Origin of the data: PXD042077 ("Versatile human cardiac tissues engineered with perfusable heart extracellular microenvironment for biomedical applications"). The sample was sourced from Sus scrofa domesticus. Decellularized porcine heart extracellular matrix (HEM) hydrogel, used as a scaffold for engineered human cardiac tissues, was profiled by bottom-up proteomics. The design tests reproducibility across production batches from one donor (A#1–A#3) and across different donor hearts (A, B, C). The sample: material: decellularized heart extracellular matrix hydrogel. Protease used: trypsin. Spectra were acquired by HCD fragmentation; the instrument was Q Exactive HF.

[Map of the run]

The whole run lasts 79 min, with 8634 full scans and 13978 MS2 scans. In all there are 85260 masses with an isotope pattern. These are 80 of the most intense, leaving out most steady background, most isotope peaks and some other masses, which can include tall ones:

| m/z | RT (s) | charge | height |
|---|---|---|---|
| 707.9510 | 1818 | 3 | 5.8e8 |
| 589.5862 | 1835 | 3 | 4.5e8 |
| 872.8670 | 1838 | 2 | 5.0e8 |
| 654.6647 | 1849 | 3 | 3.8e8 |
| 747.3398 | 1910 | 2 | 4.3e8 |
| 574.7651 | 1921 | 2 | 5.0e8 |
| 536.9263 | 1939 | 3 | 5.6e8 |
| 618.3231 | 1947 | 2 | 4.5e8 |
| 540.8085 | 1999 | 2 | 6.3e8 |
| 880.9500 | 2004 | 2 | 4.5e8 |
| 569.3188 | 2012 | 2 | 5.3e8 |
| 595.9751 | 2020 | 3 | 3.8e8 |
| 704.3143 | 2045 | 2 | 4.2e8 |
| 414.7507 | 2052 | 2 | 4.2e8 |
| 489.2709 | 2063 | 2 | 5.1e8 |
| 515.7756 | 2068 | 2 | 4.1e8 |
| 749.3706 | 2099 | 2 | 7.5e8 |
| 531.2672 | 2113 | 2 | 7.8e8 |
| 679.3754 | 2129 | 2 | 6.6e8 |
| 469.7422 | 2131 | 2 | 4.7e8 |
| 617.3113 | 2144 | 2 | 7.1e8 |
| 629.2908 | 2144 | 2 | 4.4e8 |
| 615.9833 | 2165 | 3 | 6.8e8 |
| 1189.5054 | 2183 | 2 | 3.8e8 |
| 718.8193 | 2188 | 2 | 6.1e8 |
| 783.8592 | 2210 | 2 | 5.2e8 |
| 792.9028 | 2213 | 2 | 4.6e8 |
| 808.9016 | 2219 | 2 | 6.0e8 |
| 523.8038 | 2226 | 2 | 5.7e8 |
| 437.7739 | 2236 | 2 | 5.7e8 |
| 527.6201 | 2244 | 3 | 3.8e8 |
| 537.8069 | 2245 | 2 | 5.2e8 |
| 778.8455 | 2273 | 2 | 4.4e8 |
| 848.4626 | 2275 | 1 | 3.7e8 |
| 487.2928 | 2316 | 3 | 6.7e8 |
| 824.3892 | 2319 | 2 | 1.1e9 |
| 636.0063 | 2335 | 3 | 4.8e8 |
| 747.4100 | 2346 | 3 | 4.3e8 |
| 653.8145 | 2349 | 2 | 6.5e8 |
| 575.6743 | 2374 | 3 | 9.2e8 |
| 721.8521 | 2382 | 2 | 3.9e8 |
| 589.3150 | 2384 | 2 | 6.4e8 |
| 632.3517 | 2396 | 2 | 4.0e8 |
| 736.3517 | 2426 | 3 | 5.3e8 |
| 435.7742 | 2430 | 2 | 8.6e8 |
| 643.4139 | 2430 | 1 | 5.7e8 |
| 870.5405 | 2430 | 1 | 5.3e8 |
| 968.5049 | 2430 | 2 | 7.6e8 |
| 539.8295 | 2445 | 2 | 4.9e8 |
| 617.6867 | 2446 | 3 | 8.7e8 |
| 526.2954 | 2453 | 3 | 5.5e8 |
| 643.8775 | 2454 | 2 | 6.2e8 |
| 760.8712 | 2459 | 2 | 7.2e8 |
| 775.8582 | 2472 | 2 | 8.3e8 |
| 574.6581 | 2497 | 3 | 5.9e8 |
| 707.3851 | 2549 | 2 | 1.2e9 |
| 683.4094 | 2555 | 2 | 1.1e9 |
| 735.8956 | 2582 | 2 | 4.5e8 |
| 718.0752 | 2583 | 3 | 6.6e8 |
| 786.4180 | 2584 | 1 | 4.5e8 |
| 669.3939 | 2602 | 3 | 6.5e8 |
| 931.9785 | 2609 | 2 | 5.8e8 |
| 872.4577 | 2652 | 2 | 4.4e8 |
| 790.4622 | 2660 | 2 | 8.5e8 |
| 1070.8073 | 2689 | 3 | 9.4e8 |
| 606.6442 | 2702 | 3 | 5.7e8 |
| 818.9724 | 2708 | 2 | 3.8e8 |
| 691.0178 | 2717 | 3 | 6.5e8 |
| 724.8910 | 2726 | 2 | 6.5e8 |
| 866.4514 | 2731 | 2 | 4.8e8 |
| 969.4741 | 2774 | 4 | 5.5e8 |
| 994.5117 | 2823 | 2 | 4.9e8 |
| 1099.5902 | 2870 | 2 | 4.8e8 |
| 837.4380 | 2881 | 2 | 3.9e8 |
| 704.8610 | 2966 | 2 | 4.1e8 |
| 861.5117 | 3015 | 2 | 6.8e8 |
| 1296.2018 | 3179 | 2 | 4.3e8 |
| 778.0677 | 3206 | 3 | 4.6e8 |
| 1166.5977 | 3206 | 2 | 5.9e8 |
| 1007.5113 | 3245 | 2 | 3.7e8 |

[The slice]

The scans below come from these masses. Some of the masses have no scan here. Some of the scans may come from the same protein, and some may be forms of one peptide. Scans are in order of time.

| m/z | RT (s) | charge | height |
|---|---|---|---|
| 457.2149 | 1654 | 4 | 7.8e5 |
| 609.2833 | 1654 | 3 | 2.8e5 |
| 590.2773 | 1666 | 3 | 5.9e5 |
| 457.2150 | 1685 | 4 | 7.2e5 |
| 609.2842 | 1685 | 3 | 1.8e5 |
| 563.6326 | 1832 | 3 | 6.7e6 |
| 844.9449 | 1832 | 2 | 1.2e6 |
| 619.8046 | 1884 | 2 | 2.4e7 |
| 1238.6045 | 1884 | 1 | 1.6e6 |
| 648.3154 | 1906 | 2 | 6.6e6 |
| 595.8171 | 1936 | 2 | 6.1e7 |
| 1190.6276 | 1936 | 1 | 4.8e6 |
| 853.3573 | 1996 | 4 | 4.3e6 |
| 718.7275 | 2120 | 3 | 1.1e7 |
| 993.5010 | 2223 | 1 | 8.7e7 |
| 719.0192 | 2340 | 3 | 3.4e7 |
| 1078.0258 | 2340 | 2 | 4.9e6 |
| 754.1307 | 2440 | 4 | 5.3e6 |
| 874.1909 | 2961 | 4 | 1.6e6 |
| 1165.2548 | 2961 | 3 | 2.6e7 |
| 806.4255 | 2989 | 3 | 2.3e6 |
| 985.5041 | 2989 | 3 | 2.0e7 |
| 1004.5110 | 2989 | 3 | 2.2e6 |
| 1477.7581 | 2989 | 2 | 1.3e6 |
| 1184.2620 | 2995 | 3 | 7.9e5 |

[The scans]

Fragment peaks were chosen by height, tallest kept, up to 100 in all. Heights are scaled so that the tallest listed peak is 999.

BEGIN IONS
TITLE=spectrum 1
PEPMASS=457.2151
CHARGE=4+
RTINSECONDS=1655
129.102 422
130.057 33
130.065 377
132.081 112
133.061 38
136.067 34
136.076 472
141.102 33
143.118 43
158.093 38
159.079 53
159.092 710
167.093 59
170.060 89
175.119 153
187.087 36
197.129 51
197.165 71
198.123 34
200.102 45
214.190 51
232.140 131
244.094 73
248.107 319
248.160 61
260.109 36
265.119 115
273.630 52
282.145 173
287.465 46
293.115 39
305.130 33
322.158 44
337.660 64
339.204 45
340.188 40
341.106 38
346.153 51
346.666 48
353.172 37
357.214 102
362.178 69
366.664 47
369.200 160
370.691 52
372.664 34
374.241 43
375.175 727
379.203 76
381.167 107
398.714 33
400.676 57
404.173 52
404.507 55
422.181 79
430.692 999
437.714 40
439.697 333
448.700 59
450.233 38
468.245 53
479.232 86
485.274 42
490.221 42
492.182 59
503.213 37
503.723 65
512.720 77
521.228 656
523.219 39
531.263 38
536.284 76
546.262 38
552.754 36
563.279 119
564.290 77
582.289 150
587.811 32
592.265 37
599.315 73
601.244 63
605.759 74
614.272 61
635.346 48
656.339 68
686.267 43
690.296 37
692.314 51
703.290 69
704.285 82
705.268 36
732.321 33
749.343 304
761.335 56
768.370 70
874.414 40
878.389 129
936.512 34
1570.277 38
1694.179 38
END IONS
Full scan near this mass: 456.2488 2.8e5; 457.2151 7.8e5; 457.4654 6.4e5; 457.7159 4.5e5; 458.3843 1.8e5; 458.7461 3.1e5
Assignments:
  175.12 y1 +R
  232.14 y2 +G
  369.20 y3 +H
  563.28 y4 +H(+57.02)
  282.15 y4²⁺
  692.31 y5 +E
  346.67 y5²⁺
  749.34 y6 +G
  375.18 y6²⁺
  878.39 y7 +E
  439.70 y7²⁺
  521.23 y8²⁺ +Y
  614.27 y9²⁺ +W
  357.21 b3 +KID
  485.27 b4 +Q
  599.32 b5 +N
  158.09 y1-NH3
  273.63 y4-NH3²⁺
  337.66 y5-H2O²⁺
  732.32 y6-NH3
  366.66 y6-NH3²⁺
  430.69 y7-H2O²⁺
  512.72 y8-NH3²⁺
  605.76 y9-NH3²⁺
  339.20 b3-H2O
  340.19 b3-NH3
  468.25 b4-NH3
  582.29 b5-NH3
  768.37 b6-NH3
  214.19 a2
  244.09 internal DQ
  265.12 internal YE-CO
  293.12 internal YE
  136.08 imm. Y
  159.09 imm. W
Leading candidate: KIDQNWYEGEH(+57.02)HGR [0.90]
From: Sorbin and SH3 domain containing 2 (A0A8D1EKN5)

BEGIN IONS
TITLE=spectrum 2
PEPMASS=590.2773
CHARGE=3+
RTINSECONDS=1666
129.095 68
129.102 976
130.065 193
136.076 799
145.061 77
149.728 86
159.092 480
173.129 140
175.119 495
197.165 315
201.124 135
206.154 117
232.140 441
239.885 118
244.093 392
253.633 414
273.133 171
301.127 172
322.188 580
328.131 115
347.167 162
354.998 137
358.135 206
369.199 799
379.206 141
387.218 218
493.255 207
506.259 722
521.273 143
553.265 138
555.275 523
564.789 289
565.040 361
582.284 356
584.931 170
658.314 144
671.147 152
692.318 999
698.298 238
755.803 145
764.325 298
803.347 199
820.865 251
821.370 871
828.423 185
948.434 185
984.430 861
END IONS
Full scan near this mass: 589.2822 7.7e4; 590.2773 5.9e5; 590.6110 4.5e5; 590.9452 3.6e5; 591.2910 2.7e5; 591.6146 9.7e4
Relative to scan 1, the neutral mass is about 57.02 Da lighter. The peaks in common include scan 1's y1, y2 and y3. Moved by the same mass, divided by the ion's charge: that scan's y4 to 506.26, y4²⁺ to 253.63, y6 to 692.32, y7 to 821.37.
Assignments:
  175.12 y1 +R
  232.14 y2 +G
  369.20 y3 +H
  506.26 y4 +H
  253.63 y4²⁺
  692.32 y6 +GE
  821.37 y7 +E
  984.43 y8 +Y
  764.33 y12²⁺
  820.87 y13²⁺ +I
  803.35 y7-H2O
  698.30 y11-NH3²⁺
  755.80 y12-NH3²⁺
  582.28 b5-NH3
  244.09 internal DQ
  273.13 internal NW-CO
  301.13 internal NW
  358.14 internal DQN
  136.08 imm. Y
  159.09 imm. W
Leading candidate: KIDQNWYEGEHHGR [0.99]
From: Sorbin and SH3 domain containing 2 (A0A8D1EKN5)

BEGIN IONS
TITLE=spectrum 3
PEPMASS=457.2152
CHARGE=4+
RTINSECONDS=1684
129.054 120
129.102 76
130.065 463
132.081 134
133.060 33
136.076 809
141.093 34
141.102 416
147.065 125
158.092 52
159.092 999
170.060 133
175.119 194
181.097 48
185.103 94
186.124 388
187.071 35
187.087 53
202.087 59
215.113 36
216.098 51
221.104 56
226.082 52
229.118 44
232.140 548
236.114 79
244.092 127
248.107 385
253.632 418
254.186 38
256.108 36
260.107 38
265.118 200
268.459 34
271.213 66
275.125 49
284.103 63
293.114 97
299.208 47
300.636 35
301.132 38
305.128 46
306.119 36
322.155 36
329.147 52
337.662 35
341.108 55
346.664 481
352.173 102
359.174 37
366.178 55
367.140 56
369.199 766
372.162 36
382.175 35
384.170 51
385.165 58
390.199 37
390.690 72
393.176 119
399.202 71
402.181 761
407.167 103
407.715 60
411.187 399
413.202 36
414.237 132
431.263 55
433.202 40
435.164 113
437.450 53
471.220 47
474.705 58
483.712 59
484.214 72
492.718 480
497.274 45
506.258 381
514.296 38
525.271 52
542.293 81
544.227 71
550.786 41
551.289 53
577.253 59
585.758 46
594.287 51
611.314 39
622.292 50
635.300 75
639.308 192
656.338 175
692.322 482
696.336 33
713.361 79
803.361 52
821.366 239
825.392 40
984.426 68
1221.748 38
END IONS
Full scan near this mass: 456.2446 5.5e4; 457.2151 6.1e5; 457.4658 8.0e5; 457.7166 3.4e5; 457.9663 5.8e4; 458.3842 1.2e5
The same precursor as scan 1 and at about the same time. A modification may sit on another residue here, which would move the fragments between the two sites. The peaks in common include scan 1's y1, y2 and y3.
Assignments:
  175.12 y1 +R
  232.14 y2 +G
  369.20 y3 +H
  185.10 y3²⁺
  506.26 y4 +H
  253.63 y4²⁺
  635.30 y5 +E
  692.32 y6 +G
  346.66 y6²⁺
  821.37 y7 +E
  411.19 y7²⁺
  984.43 y8 +Y
  492.72 y8²⁺
  585.76 y9²⁺ +W
  186.12 b1 +(+57.02)-K
  299.21 b2 +I
  414.24 b3 +D
  542.29 b4 +Q
  656.34 b5 +N
  158.09 y1-NH3
  215.11 y2-NH3
  352.17 y3-NH3
  337.66 y6-H2O²⁺
  803.36 y7-H2O
  402.18 y7-H2O²⁺
  483.71 y8-H2O²⁺
  141.10 b2-H2O²⁺
  525.27 b4-NH3
  639.31 b5-NH3
  825.39 b6-NH3
  413.20 b6-NH3²⁺
  271.21 a2
  514.30 a4
  187.07 internal EG
  216.10 internal DQ-CO
  229.12 internal ID
  244.09 internal DQ
  265.12 internal YE-CO
  275.13 internal HH
  293.11 internal YE
  301.13 internal NW
  471.22 internal IDQN
  136.08 imm. Y
  159.09 imm. W
  484.21 y8-H2O²⁺ iso1
Leading candidate: (+57.02)-KIDQNWYEGEHHGR [0.85]; or another sequence or form [0.15]
From: Sorbin and SH3 domain containing 2 (A0A8D1EKN5)

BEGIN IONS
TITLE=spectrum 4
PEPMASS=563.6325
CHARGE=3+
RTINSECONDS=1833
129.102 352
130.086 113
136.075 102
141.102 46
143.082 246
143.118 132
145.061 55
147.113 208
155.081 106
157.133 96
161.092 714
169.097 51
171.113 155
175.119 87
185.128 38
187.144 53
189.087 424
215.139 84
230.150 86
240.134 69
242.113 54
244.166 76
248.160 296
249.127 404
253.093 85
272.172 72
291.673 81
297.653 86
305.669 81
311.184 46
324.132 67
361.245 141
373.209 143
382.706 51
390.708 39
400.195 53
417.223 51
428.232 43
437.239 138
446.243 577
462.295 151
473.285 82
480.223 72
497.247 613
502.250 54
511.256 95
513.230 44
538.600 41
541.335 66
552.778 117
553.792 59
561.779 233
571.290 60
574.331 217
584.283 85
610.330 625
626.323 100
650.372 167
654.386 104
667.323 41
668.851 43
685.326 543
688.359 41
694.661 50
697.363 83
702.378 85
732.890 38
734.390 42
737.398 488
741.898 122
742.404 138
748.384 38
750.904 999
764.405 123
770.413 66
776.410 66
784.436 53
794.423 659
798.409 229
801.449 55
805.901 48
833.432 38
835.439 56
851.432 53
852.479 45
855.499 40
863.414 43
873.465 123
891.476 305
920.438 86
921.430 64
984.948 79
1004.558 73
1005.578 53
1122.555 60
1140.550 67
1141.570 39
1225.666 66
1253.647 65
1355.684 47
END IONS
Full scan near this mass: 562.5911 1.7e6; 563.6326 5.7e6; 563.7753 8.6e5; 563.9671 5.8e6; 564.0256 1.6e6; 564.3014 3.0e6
Assignments:
  147.11 y1 +K
  248.16 y2 +T
  361.25 y3 +L
  462.30 y4 +T
  650.37 y6 +ST
  737.40 y7 +S
  794.42 y8 +G
  891.48 y9 +P
  446.24 y9²⁺
  1004.56 y10 +L
  702.38 y14²⁺
  750.90 y15²⁺ +P
  189.09 b2 +TS
  685.33 b7
  798.41 b8 +L
  129.10 y1-H2O
  130.09 y1-NH3
  230.15 y2-H2O
  776.41 y8-H2O
  873.47 y9-H2O
  437.24 y9-H2O²⁺
  741.90 y15-H2O²⁺
  511.26 b11-H2O²⁺
  161.09 a2
  770.41 a8
  145.06 internal GS
  155.08 internal PG
  187.14 internal TL-CO
  215.14 internal TL
  242.11 internal SPG
  311.18 internal PGR
  400.20 internal GRAD
  497.25 internal PGRAD
  610.33 internal PGRADL
  742.40 y15-H2O²⁺ iso1
Leading candidate: TSPGRADLPGSSTTLTK [0.99]
From: Sorbin and SH3 domain containing 2 (A0A8D1EKN5)

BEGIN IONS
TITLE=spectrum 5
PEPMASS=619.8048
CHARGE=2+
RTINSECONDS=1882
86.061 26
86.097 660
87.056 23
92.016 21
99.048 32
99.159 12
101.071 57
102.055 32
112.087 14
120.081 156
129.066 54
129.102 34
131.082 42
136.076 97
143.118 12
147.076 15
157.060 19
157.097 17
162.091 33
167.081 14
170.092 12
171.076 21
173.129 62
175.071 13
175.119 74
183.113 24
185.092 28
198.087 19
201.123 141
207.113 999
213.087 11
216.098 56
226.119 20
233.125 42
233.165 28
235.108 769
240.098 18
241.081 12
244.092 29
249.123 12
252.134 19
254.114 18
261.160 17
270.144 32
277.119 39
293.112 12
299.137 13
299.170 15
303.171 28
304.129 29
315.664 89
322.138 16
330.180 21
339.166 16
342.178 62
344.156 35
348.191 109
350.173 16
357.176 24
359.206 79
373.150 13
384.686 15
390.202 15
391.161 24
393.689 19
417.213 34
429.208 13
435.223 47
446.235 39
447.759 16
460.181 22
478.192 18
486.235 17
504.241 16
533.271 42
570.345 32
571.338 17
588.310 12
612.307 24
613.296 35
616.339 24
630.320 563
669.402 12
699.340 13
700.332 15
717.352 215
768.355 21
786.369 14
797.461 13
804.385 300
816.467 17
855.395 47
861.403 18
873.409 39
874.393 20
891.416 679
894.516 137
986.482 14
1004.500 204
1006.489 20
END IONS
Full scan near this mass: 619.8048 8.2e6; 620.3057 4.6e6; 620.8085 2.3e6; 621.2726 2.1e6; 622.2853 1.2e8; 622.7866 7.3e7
Assignments:
  175.12 y1 +R
  359.21 y3 +PS
  446.24 y4 +S
  533.27 y5 +S
  630.32 y6 +P
  315.66 y6²⁺
  717.35 y7 +S
  804.39 y8 +S
  891.42 y9 +S
  1004.50 y10 +I
  235.11 b2 +SF
  348.19 b3 +I
  435.22 b4 +S
  342.18 y3-NH3
  429.21 y4-NH3
  612.31 y6-H2O
  613.30 y6-NH3
  699.34 y7-H2O
  700.33 y7-NH3
  350.17 y7-H2O²⁺
  786.37 y8-H2O
  393.69 y8-H2O²⁺
  873.41 y9-H2O
  874.39 y9-NH3
  986.48 y10-H2O
  330.18 b3-H2O
  417.21 b4-H2O
  504.24 b5-H2O
  207.11 a2
  147.08 internal SS-CO
  157.06 internal SS-H2O
  157.10 internal SP-CO
  167.08 internal SP-H2O
  173.13 internal IS-CO
  175.07 internal SS
  183.11 internal IS-H2O
  185.09 internal SP
  201.12 internal IS
  233.17 internal FI-CO
  261.16 internal FI
  86.10 imm. L/I
  112.09 imm. R-NH3
  120.08 imm. F
Leading candidate: SFISSSPSSPSR [0.99]
From: Sorbin and SH3 domain containing 2 (A0A8D1EKN5)

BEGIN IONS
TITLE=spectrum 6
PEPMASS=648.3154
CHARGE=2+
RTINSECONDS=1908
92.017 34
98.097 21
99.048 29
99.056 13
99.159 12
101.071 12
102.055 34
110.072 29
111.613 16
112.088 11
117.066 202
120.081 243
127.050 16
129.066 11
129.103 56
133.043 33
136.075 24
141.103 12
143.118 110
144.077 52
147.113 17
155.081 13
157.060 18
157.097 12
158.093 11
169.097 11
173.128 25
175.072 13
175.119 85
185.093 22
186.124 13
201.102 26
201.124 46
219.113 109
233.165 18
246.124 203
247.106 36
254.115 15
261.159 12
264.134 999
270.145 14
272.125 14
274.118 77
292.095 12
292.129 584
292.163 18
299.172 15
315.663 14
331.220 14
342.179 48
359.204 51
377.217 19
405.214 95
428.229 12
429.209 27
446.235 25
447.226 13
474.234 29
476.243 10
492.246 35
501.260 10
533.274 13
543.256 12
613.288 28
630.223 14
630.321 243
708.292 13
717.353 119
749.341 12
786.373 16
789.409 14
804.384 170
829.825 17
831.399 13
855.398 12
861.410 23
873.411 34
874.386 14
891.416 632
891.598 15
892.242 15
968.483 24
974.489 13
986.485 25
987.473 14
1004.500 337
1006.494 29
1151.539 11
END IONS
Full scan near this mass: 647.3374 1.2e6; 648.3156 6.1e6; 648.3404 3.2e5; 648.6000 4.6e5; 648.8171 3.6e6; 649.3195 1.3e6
Compared with scan 5, the neutral mass is about 57.02 Da heavier. Shared peaks include that scan's y3, y4, y6, y6²⁺, y7, y8, y9 and y10. Moved by the same mass: scan 5's b2 to 292.13, b3 to 405.21, b4 to 492.25.
Assignments:
  175.12 y1 +R
  359.20 y3 +PS
  446.24 y4 +S
  630.32 y6 +PS
  315.66 y6²⁺
  717.35 y7 +S
  804.38 y8 +S
  891.42 y9 +S
  1004.50 y10 +I
  292.13 b2 +(+57.02)-SF
  405.21 b3 +I
  492.25 b4 +S
  158.09 y1-NH3
  342.18 y3-NH3
  428.23 y4-H2O
  429.21 y4-NH3
  613.29 y6-NH3
  786.37 y8-H2O
  873.41 y9-H2O
  874.39 y9-NH3
  986.49 y10-H2O
  987.47 y10-NH3
  274.12 b2-H2O
  474.23 b4-H2O
  117.07 a1
  264.13 a2
  377.22 a3
  157.06 internal SS-H2O
  157.10 internal SP-CO
  173.13 internal IS-CO
  175.07 internal SS
  185.09 internal SP
  201.12 internal IS
  233.17 internal FI-CO
  254.12 internal SSP-H2O
  261.16 internal FI
  272.13 internal SSP
  112.09 imm. R-NH3
  120.08 imm. F
Leading candidate: (+57.02)-SFISSSPSSPSR [0.70]; or another sequence or form [0.30]
From: Sorbin and SH3 domain containing 2 (A0A8D1EKN5), if the peptide is right

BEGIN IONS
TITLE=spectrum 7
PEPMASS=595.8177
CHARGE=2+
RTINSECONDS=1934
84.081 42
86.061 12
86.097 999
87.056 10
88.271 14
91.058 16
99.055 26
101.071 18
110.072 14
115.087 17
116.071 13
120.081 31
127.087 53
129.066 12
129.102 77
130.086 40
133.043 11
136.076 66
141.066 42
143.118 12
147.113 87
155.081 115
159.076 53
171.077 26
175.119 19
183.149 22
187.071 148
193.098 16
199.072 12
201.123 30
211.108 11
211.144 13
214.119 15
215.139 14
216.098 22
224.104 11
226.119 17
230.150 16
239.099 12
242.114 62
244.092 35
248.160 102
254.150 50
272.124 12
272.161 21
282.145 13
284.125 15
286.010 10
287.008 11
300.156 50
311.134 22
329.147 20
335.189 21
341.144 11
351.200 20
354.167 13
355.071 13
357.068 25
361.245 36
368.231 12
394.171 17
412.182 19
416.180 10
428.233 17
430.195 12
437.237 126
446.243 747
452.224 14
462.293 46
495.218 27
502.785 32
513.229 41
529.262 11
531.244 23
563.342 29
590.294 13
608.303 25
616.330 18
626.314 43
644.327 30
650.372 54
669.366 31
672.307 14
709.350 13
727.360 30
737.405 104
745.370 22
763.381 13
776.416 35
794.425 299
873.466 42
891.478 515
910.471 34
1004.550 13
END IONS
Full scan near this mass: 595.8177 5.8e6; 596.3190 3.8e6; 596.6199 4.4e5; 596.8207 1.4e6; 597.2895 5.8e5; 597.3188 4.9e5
Relative to scan 4, the neutral mass is about 498.25 Da lighter. The peaks in common include scan 4's y2, y3, y4, y6, y7, y8, y9 and y9²⁺. Shifted by that mass: that scan's b7 to 187.07 (b2 here), b8 to 300.16 (b3 here).
Assignments:
  147.11 y1 +K
  248.16 y2 +T
  361.25 y3 +L
  462.29 y4 +T
  563.34 y5 +T
  650.37 y6 +S
  737.41 y7 +S
  794.43 y8 +G
  891.48 y9 +P
  446.24 y9²⁺
  502.79 y10²⁺ +L
  187.07 b2 +AD
  300.16 b3 +L
  129.10 y1-H2O
  130.09 y1-NH3
  230.15 y2-H2O
  776.42 y8-H2O
  873.47 y9-H2O
  437.24 y9-H2O²⁺
  282.15 b3-H2O
  159.08 a2
  272.16 a3
  127.09 internal PG-CO
  155.08 internal PG
  183.15 internal LP-CO
  211.14 internal LP
  215.14 internal TL
  224.10 internal PGS-H2O
  242.11 internal PGS
  329.15 internal PGSS
  430.20 internal PGSST
  531.24 internal PGSSTT
  84.08 imm. K-NH3
  86.10 imm. L/I
Leading candidate: ADLPGSSTTLTK [0.99]
From: Sorbin and SH3 domain containing 2 (A0A8D1EKN5)

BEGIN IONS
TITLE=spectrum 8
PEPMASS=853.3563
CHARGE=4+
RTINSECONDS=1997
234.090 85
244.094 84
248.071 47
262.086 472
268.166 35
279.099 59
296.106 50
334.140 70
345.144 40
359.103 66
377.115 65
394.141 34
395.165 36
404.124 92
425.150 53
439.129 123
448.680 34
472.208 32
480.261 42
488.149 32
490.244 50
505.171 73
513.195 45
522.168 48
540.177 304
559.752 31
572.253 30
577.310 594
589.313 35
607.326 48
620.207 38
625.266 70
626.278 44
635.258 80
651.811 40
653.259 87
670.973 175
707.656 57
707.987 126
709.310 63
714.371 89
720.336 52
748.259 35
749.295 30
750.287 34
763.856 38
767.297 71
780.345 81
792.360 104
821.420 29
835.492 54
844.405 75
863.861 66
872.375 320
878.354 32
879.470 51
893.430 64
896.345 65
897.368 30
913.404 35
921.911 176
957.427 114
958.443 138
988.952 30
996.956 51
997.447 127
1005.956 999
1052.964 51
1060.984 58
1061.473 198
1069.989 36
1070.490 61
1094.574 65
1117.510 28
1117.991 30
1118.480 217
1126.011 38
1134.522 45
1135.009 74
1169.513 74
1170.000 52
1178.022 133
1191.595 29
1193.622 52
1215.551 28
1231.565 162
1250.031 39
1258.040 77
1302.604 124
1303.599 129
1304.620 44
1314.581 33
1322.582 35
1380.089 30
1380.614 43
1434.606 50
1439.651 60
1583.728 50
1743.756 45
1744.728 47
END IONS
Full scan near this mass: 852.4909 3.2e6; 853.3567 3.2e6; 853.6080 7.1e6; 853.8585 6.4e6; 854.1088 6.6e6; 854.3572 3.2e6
Assignments:
  480.26 y4
  577.31 y5 +P
  844.41 y7 +NH(+15.99)
  958.44 y8 +N
  1118.48 y9 +C(+57.02)
  559.75 y9²⁺
  1231.57 y10 +I
  1302.60 y11 +A
  651.81 y11²⁺
  1439.65 y12 +H
  720.34 y12²⁺
  763.86 y13²⁺ +S
  1583.73 y14 +G
  792.36 y14²⁺
  1743.76 y15 +C(+57.02)
  872.38 y15²⁺
  921.91 y16²⁺ +V
  957.43 y17²⁺ +A
  1005.96 y18²⁺ +P
  670.97 y18³⁺
  1069.99 y19²⁺ +Q
  1134.52 y20²⁺ +E
  1178.02 y21²⁺ +S
  1258.04 y22²⁺ +C(+57.02)
  262.09 b2 +TC(+57.02)
  425.15 b3 +Y
  540.18 b4 +D
  653.26 b5 +I
  767.30 b6 +N
  896.35 b7 +E
  863.86 y15-NH3²⁺
  913.40 y16-NH3²⁺
  996.96 y18-H2O²⁺
  997.45 y18-NH3²⁺
  1060.98 y19-H2O²⁺
  1061.47 y19-NH3²⁺
  1169.51 y21-NH3²⁺
  522.17 b4-H2O
  635.26 b5-H2O
  749.30 b6-H2O
  750.29 b6-NH3
  234.09 a2
  625.27 a5
  244.09 internal NE
  248.07 internal C(+57.02)S
  268.17 internal PAV
  279.10 internal YD
  345.14 internal SEQ
  359.10 internal EC(+57.02)S-H2O
  377.12 internal EC(+57.02)S
  404.12 internal NEC(+57.02)
  439.13 internal C(+57.02)YD
  472.21 internal DINE
  505.17 internal C(+57.02)SEQ
  572.25 internal PAVC(+57.02)GS
  1070.49 y19²⁺ iso1
  1303.60 y11 iso1
Leading candidate: TC(+57.02)YDINEC(+57.02)SEQPAVC(+57.02)GSHAIC(+57.02)NNH(+15.99)PGTFR [0.45]; or TC(+57.02)YDINEC(+57.02)SEQPAVC(+57.02)GSHAIC(+57.02)NNHP(+15.99)GTFR [0.10]; or another sequence or form [0.45]
From: Nidogen-1 (A0A8D0Z7S0), if the peptide is right

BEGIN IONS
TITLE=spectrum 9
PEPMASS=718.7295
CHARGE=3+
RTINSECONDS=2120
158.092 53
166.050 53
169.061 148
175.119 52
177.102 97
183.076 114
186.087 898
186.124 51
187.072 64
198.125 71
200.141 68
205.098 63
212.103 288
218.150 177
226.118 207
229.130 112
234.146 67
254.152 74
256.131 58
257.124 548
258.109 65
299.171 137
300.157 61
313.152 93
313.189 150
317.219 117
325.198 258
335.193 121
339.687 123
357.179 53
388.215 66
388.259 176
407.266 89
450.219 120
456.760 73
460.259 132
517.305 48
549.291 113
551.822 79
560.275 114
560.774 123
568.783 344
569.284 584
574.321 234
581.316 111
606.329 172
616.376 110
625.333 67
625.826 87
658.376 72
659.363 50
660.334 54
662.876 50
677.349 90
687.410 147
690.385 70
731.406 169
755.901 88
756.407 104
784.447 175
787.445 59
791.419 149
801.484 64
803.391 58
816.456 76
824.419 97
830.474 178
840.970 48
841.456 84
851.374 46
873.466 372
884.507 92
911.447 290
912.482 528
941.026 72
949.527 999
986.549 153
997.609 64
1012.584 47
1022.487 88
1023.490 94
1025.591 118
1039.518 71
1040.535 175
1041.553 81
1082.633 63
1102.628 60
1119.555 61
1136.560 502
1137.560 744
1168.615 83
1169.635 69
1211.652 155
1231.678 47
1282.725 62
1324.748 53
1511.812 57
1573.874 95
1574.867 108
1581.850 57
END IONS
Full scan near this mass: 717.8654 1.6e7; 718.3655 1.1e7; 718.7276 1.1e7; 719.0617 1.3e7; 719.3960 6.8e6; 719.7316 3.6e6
Assignments:
  218.15 y2 +AK
  317.22 y3 +V
  388.26 y4 +A
  517.31 y5 +E
  574.32 y6 +G
  687.41 y7 +I
  816.46 y8 +E
  873.47 y9 +G
  986.55 y10 +L
  1282.73 y13 +PAQ
  690.39 y14²⁺ +P
  1573.87 y16 +PP
  787.45 y16²⁺
  949.53 y19²⁺ +PAR
  257.12 b2 +(+57.02)-AQ
  581.32 b5 +PAR
  339.69 b6²⁺ +P
  388.22 b7²⁺ +P
  1168.62 b11
  200.14 y2-H2O
  549.29 y11-NH3²⁺
  941.03 y19-NH3²⁺
  229.13 a2
  258.11 internal GEA
  299.17 internal QLG
  300.16 internal LGE
  313.19 internal AQL
  325.20 internal PAR
  357.18 internal GEIG
  460.26 internal PPPPA
  1574.87 y16 iso1
Leading candidate: (+57.02)-AQPARPPPPAQLGEIGEAVAK [0.70]; or another sequence or form [0.30]
From: Sorbin and SH3 domain containing 2 (A0A8D1EKN5), if the peptide is right

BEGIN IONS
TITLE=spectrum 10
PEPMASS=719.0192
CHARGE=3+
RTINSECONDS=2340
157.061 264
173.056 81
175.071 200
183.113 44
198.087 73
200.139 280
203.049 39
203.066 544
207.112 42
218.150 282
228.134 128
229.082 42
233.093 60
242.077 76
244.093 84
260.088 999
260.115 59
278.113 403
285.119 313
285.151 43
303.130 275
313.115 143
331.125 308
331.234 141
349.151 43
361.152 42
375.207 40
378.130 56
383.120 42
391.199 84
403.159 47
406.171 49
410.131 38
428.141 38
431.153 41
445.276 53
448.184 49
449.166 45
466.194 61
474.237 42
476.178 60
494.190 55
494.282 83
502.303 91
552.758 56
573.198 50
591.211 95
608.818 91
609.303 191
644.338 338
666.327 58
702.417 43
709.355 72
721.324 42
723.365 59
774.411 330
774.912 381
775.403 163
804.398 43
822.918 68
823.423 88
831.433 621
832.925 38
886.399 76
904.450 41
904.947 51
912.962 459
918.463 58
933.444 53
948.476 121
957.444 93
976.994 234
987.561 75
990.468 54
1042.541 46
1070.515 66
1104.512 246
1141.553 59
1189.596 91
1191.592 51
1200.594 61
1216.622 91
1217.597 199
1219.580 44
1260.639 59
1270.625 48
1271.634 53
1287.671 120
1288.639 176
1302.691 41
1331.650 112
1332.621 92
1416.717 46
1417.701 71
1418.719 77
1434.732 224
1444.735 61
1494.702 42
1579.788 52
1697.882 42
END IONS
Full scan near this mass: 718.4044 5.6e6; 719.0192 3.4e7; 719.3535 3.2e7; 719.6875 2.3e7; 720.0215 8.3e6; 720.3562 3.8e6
Assignments:
  218.15 y2 +AK
  331.23 y3 +L
  445.28 y4 +N
  502.30 y5 +G
  702.42 y7 +SL
  987.56 y9 +RE
  494.28 y9²⁺
  1216.62 y11 +ND
  608.82 y11²⁺
  1287.67 y12 +A
  644.34 y12²⁺
  1434.73 y13 +F
  774.41 y14²⁺ +I
  831.43 y15²⁺ +N
  912.96 y16²⁺ +Y
  948.48 y17²⁺ +A
  976.99 y18²⁺ +G
  203.07 b2 +SD
  260.09 b3 +G
  331.13 b4 +A
  494.19 b5 +Y
  721.32 b7 +NI
  200.14 y2-H2O
  1270.63 y12-NH3
  1416.72 y13-H2O
  1417.70 y13-NH3
  709.36 y13-NH3²⁺
  822.92 y15-NH3²⁺
  904.45 y16-NH3²⁺
  242.08 b3-H2O
  313.12 b4-H2O
  476.18 b5-H2O
  591.21 b6-NH3
  175.07 a2
  303.13 a4
  466.19 a5
  173.06 internal DG
  228.13 internal NI
  244.09 internal DGA
  278.11 internal YN
  349.15 internal AYN
  391.20 internal YNI
  406.17 internal GAYN
  448.18 internal FAND
  774.91 y14²⁺ iso1
  823.42 y15-NH3²⁺ iso1
  904.95 y16-NH3²⁺ iso1
  1271.63 y12-NH3 iso1
Leading candidate: SDGAYNIFANDRESLGNLAK [0.99]
From: Nidogen-1 (A0A8D0Z7S0)

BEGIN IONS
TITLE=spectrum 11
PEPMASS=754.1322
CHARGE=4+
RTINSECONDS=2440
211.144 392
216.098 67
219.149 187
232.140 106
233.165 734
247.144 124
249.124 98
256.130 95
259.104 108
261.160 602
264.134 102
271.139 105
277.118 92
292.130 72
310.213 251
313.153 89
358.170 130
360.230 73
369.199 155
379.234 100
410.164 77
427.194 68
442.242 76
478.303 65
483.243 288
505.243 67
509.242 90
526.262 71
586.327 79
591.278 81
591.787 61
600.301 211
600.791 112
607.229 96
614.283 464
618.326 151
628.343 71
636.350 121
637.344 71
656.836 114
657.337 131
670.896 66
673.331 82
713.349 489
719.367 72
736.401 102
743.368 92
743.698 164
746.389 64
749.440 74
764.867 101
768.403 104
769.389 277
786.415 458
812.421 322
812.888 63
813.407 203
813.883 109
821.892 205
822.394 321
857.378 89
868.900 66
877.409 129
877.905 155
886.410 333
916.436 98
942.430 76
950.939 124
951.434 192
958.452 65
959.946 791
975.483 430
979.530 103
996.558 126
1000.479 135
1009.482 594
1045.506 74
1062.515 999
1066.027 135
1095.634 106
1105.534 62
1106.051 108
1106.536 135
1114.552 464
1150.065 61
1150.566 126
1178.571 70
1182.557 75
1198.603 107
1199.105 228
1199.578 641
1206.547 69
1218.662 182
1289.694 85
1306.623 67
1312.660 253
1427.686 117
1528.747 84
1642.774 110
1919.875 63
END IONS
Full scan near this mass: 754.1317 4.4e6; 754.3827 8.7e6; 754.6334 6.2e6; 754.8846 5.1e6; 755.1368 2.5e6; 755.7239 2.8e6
Assignments:
  232.14 y2 +GR
  369.20 y3 +H
  483.24 y4 +N
  614.28 y5 +M
  713.35 y6 +V
  812.42 y7 +V
  975.48 y8 +Y
  1062.52 y9 +S
  1199.58 y10 +H
  1312.66 y11 +L
  656.84 y11²⁺
  1427.69 y12 +D
  1528.75 y13 +T
  764.87 y13²⁺
  1642.77 y14 +N
  821.89 y14²⁺
  886.41 y15²⁺ +E
  591.28 y15³⁺
  959.95 y16²⁺ +F
  1009.48 y17²⁺ +V
  673.33 y17³⁺
  1066.03 y18²⁺ +I
  1114.55 y19²⁺ +P
  743.37 y19³⁺
  1150.07 y20²⁺ +A
  1198.60 y21²⁺ +P
  261.16 b2 +IF
  360.23 b3 +V
  618.33 b6 +GNS
  786.42 b8 +PA
  996.56 b10 +PI
  1095.63 b11 +V
  958.45 y8-NH3
  1182.56 y10-NH3
  812.89 y14-H2O²⁺
  877.41 y15-H2O²⁺
  877.91 y15-NH3²⁺
  950.94 y16-H2O²⁺
  951.43 y16-NH3²⁺
  1000.48 y17-H2O²⁺
  1105.53 y19-H2O²⁺
  1106.05 y19-NH3²⁺
  768.40 b8-H2O
  769.39 b8-NH3
  979.53 b10-NH3
  233.17 a2
  211.14 internal PI
  216.10 internal NT
  219.15 internal FV-CO
  247.14 internal FV
  249.12 internal FE-CO
  256.13 internal SPA
  259.10 internal GNS
  271.14 internal VGN
  277.12 internal FE
  310.21 internal PIV
  358.17 internal VGNS
  379.23 internal PAPI
  478.30 internal PAPIV
  586.33 internal PIVFE
  657.34 y11²⁺ iso1
  743.70 y19³⁺ iso1
  822.39 y14²⁺ iso1
  1150.57 y20²⁺ iso1
  1199.11 y21²⁺ iso1
Leading candidate: IFVGNSPAPIVFENTDLHSYVVMNHGR [0.99]
From: Nidogen-1 (A0A8D0Z7S0)

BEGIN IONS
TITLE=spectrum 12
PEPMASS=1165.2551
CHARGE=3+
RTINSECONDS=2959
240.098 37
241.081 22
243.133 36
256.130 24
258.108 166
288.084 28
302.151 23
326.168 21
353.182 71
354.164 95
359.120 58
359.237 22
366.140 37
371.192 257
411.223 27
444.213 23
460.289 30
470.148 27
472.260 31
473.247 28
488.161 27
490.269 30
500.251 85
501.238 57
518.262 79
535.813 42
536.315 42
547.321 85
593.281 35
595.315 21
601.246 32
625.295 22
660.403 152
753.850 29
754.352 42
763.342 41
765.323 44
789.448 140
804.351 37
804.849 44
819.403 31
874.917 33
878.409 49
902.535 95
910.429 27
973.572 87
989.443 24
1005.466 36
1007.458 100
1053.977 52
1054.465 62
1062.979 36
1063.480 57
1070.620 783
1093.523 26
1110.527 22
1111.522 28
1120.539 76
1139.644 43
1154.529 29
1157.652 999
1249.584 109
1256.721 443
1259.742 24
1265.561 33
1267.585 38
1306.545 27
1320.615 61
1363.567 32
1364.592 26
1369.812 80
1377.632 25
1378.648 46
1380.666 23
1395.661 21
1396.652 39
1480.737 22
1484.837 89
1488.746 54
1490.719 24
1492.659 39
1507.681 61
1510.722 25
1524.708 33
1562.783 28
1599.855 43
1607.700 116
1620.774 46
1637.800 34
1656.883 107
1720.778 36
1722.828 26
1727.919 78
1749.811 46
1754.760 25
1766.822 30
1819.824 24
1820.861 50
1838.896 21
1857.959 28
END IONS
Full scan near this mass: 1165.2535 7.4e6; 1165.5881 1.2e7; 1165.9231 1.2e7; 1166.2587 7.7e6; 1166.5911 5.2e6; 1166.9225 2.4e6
Assignments:
  359.24 y3 +ALR
  460.29 y4 +T
  547.32 y5 +S
  660.40 y6 +L
  789.45 y7 +E
  902.54 y8 +L
  973.57 y9 +A
  1070.62 y10 +P
  535.81 y10²⁺
  1157.65 y11 +S
  1256.72 y12 +V
  1369.81 y13 +L
  1484.84 y14 +D
  1599.86 y15 +D
  1656.88 y16 +G
  1727.92 y17 +A
  1488.75 y29²⁺
  258.11 b2 +QE
  371.19 b3 +L
  518.26 b4 +F
  819.40 b7 +PFG
  1110.53 b10 +PGH
  1395.66 b13 +GDL
  1524.71 b14 +E
  1637.80 b15 +L
  1766.82 b16 +E
  1005.47 b19²⁺ +AGD
  1062.98 b20²⁺ +D
  1139.64 y11-H2O
  240.10 b2-H2O
  241.08 b2-NH3
  353.18 b3-H2O
  354.16 b3-NH3
  500.25 b4-H2O
  501.24 b4-NH3
  1093.52 b10-NH3
  1265.56 b12-NH3
  1378.65 b13-NH3
  1507.68 b14-NH3
  753.85 b14-H2O²⁺
  754.35 b14-NH3²⁺
  1620.77 b15-NH3
  1749.81 b16-NH3
  874.92 b16-H2O²⁺
  1820.86 b17-NH3
  910.43 b17-H2O²⁺
  1053.98 b20-H2O²⁺
  1054.47 b20-NH3²⁺
  490.27 a4
  243.13 internal EL
  256.13 internal SPA
  288.08 internal GDD
  302.15 internal PFG
  359.12 internal AGDD
  411.22 internal PALE
  593.28 internal PFGPGH
  536.32 y10²⁺ iso1
  1063.48 b20²⁺ iso1
  1111.52 b10 iso1
Leading candidate: QELFPFGPGHGDLELEAGDDLVSPALELSTALR [0.99]
From: Nidogen-1 (A0A8D0Z7S0)

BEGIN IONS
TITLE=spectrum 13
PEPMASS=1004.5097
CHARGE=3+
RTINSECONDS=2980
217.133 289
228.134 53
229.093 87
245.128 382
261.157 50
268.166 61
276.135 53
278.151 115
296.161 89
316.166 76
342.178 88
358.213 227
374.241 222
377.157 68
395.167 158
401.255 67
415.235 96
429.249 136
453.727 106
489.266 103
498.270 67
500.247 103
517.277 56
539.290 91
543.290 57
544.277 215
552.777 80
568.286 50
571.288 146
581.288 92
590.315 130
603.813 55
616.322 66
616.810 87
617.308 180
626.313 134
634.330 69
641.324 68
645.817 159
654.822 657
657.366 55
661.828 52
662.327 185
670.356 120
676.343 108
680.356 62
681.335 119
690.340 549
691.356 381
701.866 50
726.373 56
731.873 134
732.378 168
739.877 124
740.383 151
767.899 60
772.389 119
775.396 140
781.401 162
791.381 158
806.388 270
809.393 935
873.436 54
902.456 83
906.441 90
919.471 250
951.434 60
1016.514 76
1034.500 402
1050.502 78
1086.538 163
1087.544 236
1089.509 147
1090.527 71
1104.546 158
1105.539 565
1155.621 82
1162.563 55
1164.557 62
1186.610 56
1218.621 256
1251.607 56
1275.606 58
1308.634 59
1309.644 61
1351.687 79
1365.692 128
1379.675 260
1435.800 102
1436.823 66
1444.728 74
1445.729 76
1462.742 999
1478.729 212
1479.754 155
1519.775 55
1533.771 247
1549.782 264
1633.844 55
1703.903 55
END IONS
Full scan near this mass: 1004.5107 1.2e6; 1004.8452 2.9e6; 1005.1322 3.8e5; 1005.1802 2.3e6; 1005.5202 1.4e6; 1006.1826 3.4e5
Assignments:
  374.24 y4
  489.27 y5 +D
  590.32 y6 +T
  691.36 y7 +T
  806.39 y8 +D
  919.47 y9 +L
  1034.50 y10 +D
  1105.54 y11 +A
  1218.62 y12 +L
  1365.69 y13 +F
  1462.74 y14 +P
  731.87 y14²⁺
  1533.77 y15 +A
  1703.90 y17 +AV
  395.17 b3 +EAH(+57.02)
  662.33 b6 +PGL
  809.39 b7 +F
  906.44 b8 +P
  453.73 b8²⁺
  1104.55 b10 +PT
  552.78 b10²⁺
  1251.61 b11 +F
  626.31 b11²⁺
  1308.63 b12 +G
  654.82 b12²⁺
  1379.68 b13 +A
  690.34 b13²⁺
  1478.73 b14 +V
  739.88 b14²⁺
  1549.78 b15 +A
  775.40 b15²⁺
  902.46 y9-NH3
  1444.73 y14-H2O
  1445.73 y14-NH3
  377.16 b3-H2O
  791.38 b7-H2O
  1086.54 b10-H2O
  617.31 b11-H2O²⁺
  645.82 b12-H2O²⁺
  681.34 b13-H2O²⁺
  634.33 a6
  781.40 a7
  1351.69 a13
  217.13 internal FP-CO
  228.13 internal GAV
  245.13 internal FP
  261.16 internal LF
  268.17 internal PGL
  276.14 internal FGA
  278.15 internal PPT-H2O
  296.16 internal PPT
  316.17 internal APF
  342.18 internal FPP
  358.21 internal LFP
  415.24 internal PGLF
  429.25 internal APFL
  500.25 internal PPTFG
  544.28 internal PFLAD
  571.29 internal PPTFGA
  732.38 y14²⁺ iso1
  740.38 b14²⁺ iso1
  1309.64 b12 iso1
Leading candidate: EAH(+57.02)PGLFPPTFGAVAPFLADLDTTDGLGK [0.60]; or (+57.02)-EAHPGLFPPTFGAVAPFLADLDTTDGLGK [0.05]; or E(+57.02)AHPGLFPPTFGAVAPFLADLDTTDGLGK [0.05]; or another sequence or form [0.30]
From: Nidogen-1 (A0A8D0Z7S0), if the peptide is right

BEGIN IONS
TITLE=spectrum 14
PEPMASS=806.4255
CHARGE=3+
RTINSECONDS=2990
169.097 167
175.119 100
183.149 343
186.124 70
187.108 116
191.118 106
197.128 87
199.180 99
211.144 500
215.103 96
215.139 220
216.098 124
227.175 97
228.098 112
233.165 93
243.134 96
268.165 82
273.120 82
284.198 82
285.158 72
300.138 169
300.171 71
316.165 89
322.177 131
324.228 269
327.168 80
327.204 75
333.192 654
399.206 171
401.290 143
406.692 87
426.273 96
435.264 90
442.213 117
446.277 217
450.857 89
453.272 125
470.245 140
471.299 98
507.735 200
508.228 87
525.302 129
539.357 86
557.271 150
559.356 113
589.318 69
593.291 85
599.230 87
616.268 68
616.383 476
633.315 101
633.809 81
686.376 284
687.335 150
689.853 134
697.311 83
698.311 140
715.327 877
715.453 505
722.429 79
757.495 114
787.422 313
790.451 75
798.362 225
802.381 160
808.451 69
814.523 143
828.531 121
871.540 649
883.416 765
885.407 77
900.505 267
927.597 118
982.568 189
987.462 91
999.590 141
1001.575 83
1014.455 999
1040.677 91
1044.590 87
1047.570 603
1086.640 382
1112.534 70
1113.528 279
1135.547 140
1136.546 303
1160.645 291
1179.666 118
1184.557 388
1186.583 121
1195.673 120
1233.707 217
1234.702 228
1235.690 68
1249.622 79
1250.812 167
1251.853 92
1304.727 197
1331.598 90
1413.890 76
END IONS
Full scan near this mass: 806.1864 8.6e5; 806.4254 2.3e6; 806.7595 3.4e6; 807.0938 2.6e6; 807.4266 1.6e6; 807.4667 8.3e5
Assignments:
  333.19 y2 +WK
  446.28 y3 +I
  559.36 y4 +L
  616.38 y5 +G
  715.45 y6 +V
  814.52 y7 +V
  871.54 y8 +G
  999.59 y9 +Q
  1086.64 y10 +S
  1233.71 y11 +F
  1304.73 y12 +A
  616.27 b5
  715.33 b6 +V
  406.69 b7²⁺ +P
  883.42 b8 +A
  442.21 b8²⁺
  1014.46 b9 +M
  507.74 b9²⁺
  1113.53 b10 +V
  557.27 b10²⁺
  1184.56 b11 +A
  802.38 b15²⁺
  316.17 y2-NH3
  982.57 y9-NH3
  599.23 b5-NH3
  697.31 b6-H2O
  698.31 b6-NH3
  687.34 a6
  169.10 internal PA
  197.13 internal VP
  199.18 internal LI-CO
  216.10 internal SQ
  227.18 internal LI
  268.17 internal VPA
  273.12 internal SQG
  284.20 internal GLI
  285.16 internal QGV
  300.14 internal PAM
  300.17 internal IW
  399.21 internal VPAM
  470.25 internal PAMVA
  1234.70 y11 iso1
Leading candidate: KDEDQVPAMVAFSQGVVGLIWK [0.99]
From: a variant or close relative of Nidogen-1 (A0A8D0Z7S0)

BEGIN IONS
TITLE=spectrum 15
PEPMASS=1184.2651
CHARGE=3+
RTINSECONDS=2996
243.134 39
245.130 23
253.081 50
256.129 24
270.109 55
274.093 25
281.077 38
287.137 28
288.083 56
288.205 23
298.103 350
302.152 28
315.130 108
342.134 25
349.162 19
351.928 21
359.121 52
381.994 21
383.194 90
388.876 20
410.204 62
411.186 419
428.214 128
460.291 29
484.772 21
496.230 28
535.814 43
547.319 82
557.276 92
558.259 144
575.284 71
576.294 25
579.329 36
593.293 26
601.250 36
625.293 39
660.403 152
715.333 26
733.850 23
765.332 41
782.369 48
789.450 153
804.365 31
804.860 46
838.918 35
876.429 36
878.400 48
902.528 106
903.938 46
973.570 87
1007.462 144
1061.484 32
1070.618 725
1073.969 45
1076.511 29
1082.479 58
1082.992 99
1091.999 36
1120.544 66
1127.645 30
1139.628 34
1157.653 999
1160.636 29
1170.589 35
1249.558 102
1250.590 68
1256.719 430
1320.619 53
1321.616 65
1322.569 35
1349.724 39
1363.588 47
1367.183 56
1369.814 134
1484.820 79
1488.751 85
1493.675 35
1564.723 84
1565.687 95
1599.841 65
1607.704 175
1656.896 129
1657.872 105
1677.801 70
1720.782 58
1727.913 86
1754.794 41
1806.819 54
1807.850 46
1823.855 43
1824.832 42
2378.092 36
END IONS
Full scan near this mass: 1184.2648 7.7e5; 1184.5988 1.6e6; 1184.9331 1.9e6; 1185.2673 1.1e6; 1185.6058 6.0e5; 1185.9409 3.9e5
Assignments:
  288.21 y2 +LR
  460.29 y4 +TA
  547.32 y5 +S
  660.40 y6 +L
  789.45 y7 +E
  902.53 y8 +L
  973.57 y9 +A
  1070.62 y10 +P
  535.81 y10²⁺
  1157.65 y11 +S
  579.33 y11²⁺
  1256.72 y12 +V
  1369.81 y13 +L
  1484.82 y14 +D
  1599.84 y15 +D
  1656.90 y16 +G
  1727.91 y17 +A
  1488.75 y29²⁺
  315.13 b2 +QE(+57.02)
  428.21 b3 +L
  575.28 b4 +F
  876.43 b7 +PFG
  1823.86 b16
  1139.63 y11-H2O
  298.10 b2-NH3
  410.20 b3-H2O
  411.19 b3-NH3
  557.28 b4-H2O
  558.26 b4-NH3
  1321.62 b12-H2O
  1322.57 b12-NH3
  1564.72 b14-NH3
  782.37 b14-H2O²⁺
  1677.80 b15-NH3
  838.92 b15-H2O²⁺
  1806.82 b16-NH3
  1082.48 b20-H2O²⁺
  1082.99 b20-NH3²⁺
  287.14 a2
  243.13 internal LE
  245.13 internal FP
  256.13 internal SPA
  288.08 internal GDD
  302.15 internal PFG
  349.16 internal GPGH
  359.12 internal AGDD
Leading candidate: QE(+57.02)LFPFGPGHGDLELEAGDDLVSPALELSTALR [0.45]; or (+57.02)-QELFPFGPGHGDLELEAGDDLVSPALELSTALR [0.10]; or another sequence or form [0.45]
From: Nidogen-1 (A0A8D0Z7S0), if the peptide is right

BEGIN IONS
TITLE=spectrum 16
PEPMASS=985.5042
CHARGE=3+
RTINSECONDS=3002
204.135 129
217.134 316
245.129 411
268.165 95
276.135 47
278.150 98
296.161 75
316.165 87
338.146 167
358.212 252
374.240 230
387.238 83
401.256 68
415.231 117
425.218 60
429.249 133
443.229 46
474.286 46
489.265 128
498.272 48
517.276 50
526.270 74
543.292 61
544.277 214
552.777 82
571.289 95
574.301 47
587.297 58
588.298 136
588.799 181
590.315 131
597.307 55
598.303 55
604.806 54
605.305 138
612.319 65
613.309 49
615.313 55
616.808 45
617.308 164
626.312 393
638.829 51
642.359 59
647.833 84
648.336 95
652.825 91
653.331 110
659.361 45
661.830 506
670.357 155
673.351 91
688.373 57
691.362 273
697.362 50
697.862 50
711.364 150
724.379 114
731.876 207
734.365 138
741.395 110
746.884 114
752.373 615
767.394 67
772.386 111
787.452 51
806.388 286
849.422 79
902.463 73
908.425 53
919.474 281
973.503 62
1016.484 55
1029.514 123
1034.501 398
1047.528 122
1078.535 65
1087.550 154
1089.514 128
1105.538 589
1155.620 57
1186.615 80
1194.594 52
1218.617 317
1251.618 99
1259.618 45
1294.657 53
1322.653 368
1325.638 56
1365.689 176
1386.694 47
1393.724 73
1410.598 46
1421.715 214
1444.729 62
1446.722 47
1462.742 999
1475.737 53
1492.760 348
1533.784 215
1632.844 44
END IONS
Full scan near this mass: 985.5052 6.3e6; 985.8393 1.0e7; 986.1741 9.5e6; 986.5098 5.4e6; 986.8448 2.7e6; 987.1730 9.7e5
Assignments:
  204.14 y2 +GK
  374.24 y4 +GL
  489.27 y5 +D
  590.32 y6 +T
  691.36 y7 +T
  806.39 y8 +D
  919.47 y9 +L
  1034.50 y10 +D
  1105.54 y11 +A
  1218.62 y12 +L
  1365.69 y13 +F
  1462.74 y14 +P
  731.88 y14²⁺
  1533.78 y15 +A
  767.39 y15²⁺
  1632.84 y16 +V
  338.15 b3 +EAH
  605.31 b6 +PGL
  752.37 b7 +F
  849.42 b8 +P
  425.22 b8²⁺
  1047.53 b10 +PT
  1194.59 b11 +F
  1251.62 b12 +G
  626.31 b12²⁺
  1322.65 b13 +A
  661.83 b13²⁺
  1421.72 b14 +V
  711.36 b14²⁺
  1492.76 b15 +A
  746.88 b15²⁺
  673.35 y7-H2O
  1016.48 y10-H2O
  1444.73 y14-H2O
  587.30 b6-H2O
  734.37 b7-H2O
  1029.51 b10-H2O
  588.80 b11-H2O²⁺
  617.31 b12-H2O²⁺
  652.83 b13-H2O²⁺
  724.38 a7
  1294.66 a13
  1393.72 a14
  217.13 internal FP-CO
  245.13 internal FP
  268.17 internal PGL
  276.14 internal FGA
  278.15 internal PPT-H2O
  296.16 internal PPT
  316.17 internal APF
  358.21 internal LFP
  415.23 internal PGLF
  429.25 internal APFL
  443.23 internal FPPT
  544.28 internal PFLAD
  571.29 internal PPTFGA
  653.33 b13-H2O²⁺ iso1
Leading candidate: EAHPGLFPPTFGAVAPFLADLDTTDGLGK [0.98]
From: Nidogen-1 (A0A8D0Z7S0)

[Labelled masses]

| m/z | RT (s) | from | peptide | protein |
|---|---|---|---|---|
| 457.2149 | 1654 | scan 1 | KIDQNWYEGEH(+57.02)HGR | Sorbin and SH3 domain containing 2 (A0A8D1EKN5) |
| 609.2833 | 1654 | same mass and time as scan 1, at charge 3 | KIDQNWYEGEH(+57.02)HGR | Sorbin and SH3 domain containing 2 (A0A8D1EKN5) |
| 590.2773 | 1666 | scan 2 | KIDQNWYEGEHHGR | Sorbin and SH3 domain containing 2 (A0A8D1EKN5) |
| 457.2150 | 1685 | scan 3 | (+57.02)-KIDQNWYEGEHHGR | Sorbin and SH3 domain containing 2 (A0A8D1EKN5) |
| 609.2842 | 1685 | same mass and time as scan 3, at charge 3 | (+57.02)-KIDQNWYEGEHHGR | Sorbin and SH3 domain containing 2 (A0A8D1EKN5) |
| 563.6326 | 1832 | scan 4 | TSPGRADLPGSSTTLTK | Sorbin and SH3 domain containing 2 (A0A8D1EKN5) |
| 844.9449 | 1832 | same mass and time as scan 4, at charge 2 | TSPGRADLPGSSTTLTK | Sorbin and SH3 domain containing 2 (A0A8D1EKN5) |
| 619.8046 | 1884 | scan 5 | SFISSSPSSPSR | Sorbin and SH3 domain containing 2 (A0A8D1EKN5) |
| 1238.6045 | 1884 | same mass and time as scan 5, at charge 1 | SFISSSPSSPSR | Sorbin and SH3 domain containing 2 (A0A8D1EKN5) |
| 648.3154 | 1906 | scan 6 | (+57.02)-SFISSSPSSPSR (uncertain) | Sorbin and SH3 domain containing 2 (A0A8D1EKN5), if the peptide is right |
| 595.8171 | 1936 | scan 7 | ADLPGSSTTLTK | Sorbin and SH3 domain containing 2 (A0A8D1EKN5) |
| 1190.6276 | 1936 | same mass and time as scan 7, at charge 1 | ADLPGSSTTLTK | Sorbin and SH3 domain containing 2 (A0A8D1EKN5) |
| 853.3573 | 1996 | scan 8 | TC(+57.02)YDINEC(+57.02)SEQPAVC(+57.02)GSHAIC(+57.02)NNH(+15.99)PGTFR (only a guess) | Nidogen-1 (A0A8D0Z7S0), if the peptide is right |
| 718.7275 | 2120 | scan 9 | (+57.02)-AQPARPPPPAQLGEIGEAVAK (uncertain) | Sorbin and SH3 domain containing 2 (A0A8D1EKN5), if the peptide is right |
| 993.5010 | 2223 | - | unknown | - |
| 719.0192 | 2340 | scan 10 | SDGAYNIFANDRESLGNLAK | Nidogen-1 (A0A8D0Z7S0) |
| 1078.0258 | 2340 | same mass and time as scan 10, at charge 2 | SDGAYNIFANDRESLGNLAK | Nidogen-1 (A0A8D0Z7S0) |
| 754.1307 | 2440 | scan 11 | IFVGNSPAPIVFENTDLHSYVVMNHGR | Nidogen-1 (A0A8D0Z7S0) |
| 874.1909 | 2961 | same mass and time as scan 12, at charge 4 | QELFPFGPGHGDLELEAGDDLVSPALELSTALR | Nidogen-1 (A0A8D0Z7S0) |
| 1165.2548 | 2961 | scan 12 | QELFPFGPGHGDLELEAGDDLVSPALELSTALR | Nidogen-1 (A0A8D0Z7S0) |
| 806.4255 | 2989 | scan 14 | KDEDQVPAMVAFSQGVVGLIWK | a variant or close relative of Nidogen-1 (A0A8D0Z7S0) |
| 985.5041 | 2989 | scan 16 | EAHPGLFPPTFGAVAPFLADLDTTDGLGK | Nidogen-1 (A0A8D0Z7S0) |
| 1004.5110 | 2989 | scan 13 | EAH(+57.02)PGLFPPTFGAVAPFLADLDTTDGLGK (uncertain) | Nidogen-1 (A0A8D0Z7S0), if the peptide is right |
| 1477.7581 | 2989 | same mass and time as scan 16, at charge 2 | EAHPGLFPPTFGAVAPFLADLDTTDGLGK | Nidogen-1 (A0A8D0Z7S0) |
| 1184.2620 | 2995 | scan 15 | QE(+57.02)LFPFGPGHGDLELEAGDDLVSPALELSTALR (only a guess) | Nidogen-1 (A0A8D0Z7S0), if the peptide is right |

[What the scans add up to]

- Scans 1, 2, 3, 4, 5 and 7: 4 peptides of Sorbin and SH3 domain containing 2 (A0A8D1EKN5). These scans cover residues 681-709 and 1289-1302 of its 1432 residues. Scans 6 and 9 may belong here too.
- Scans 10, 11, 12, 14 and 16: 5 peptides of Nidogen-1 (A0A8D0Z7S0) or of its close relatives. Scans 8, 13 and 15 may belong here too.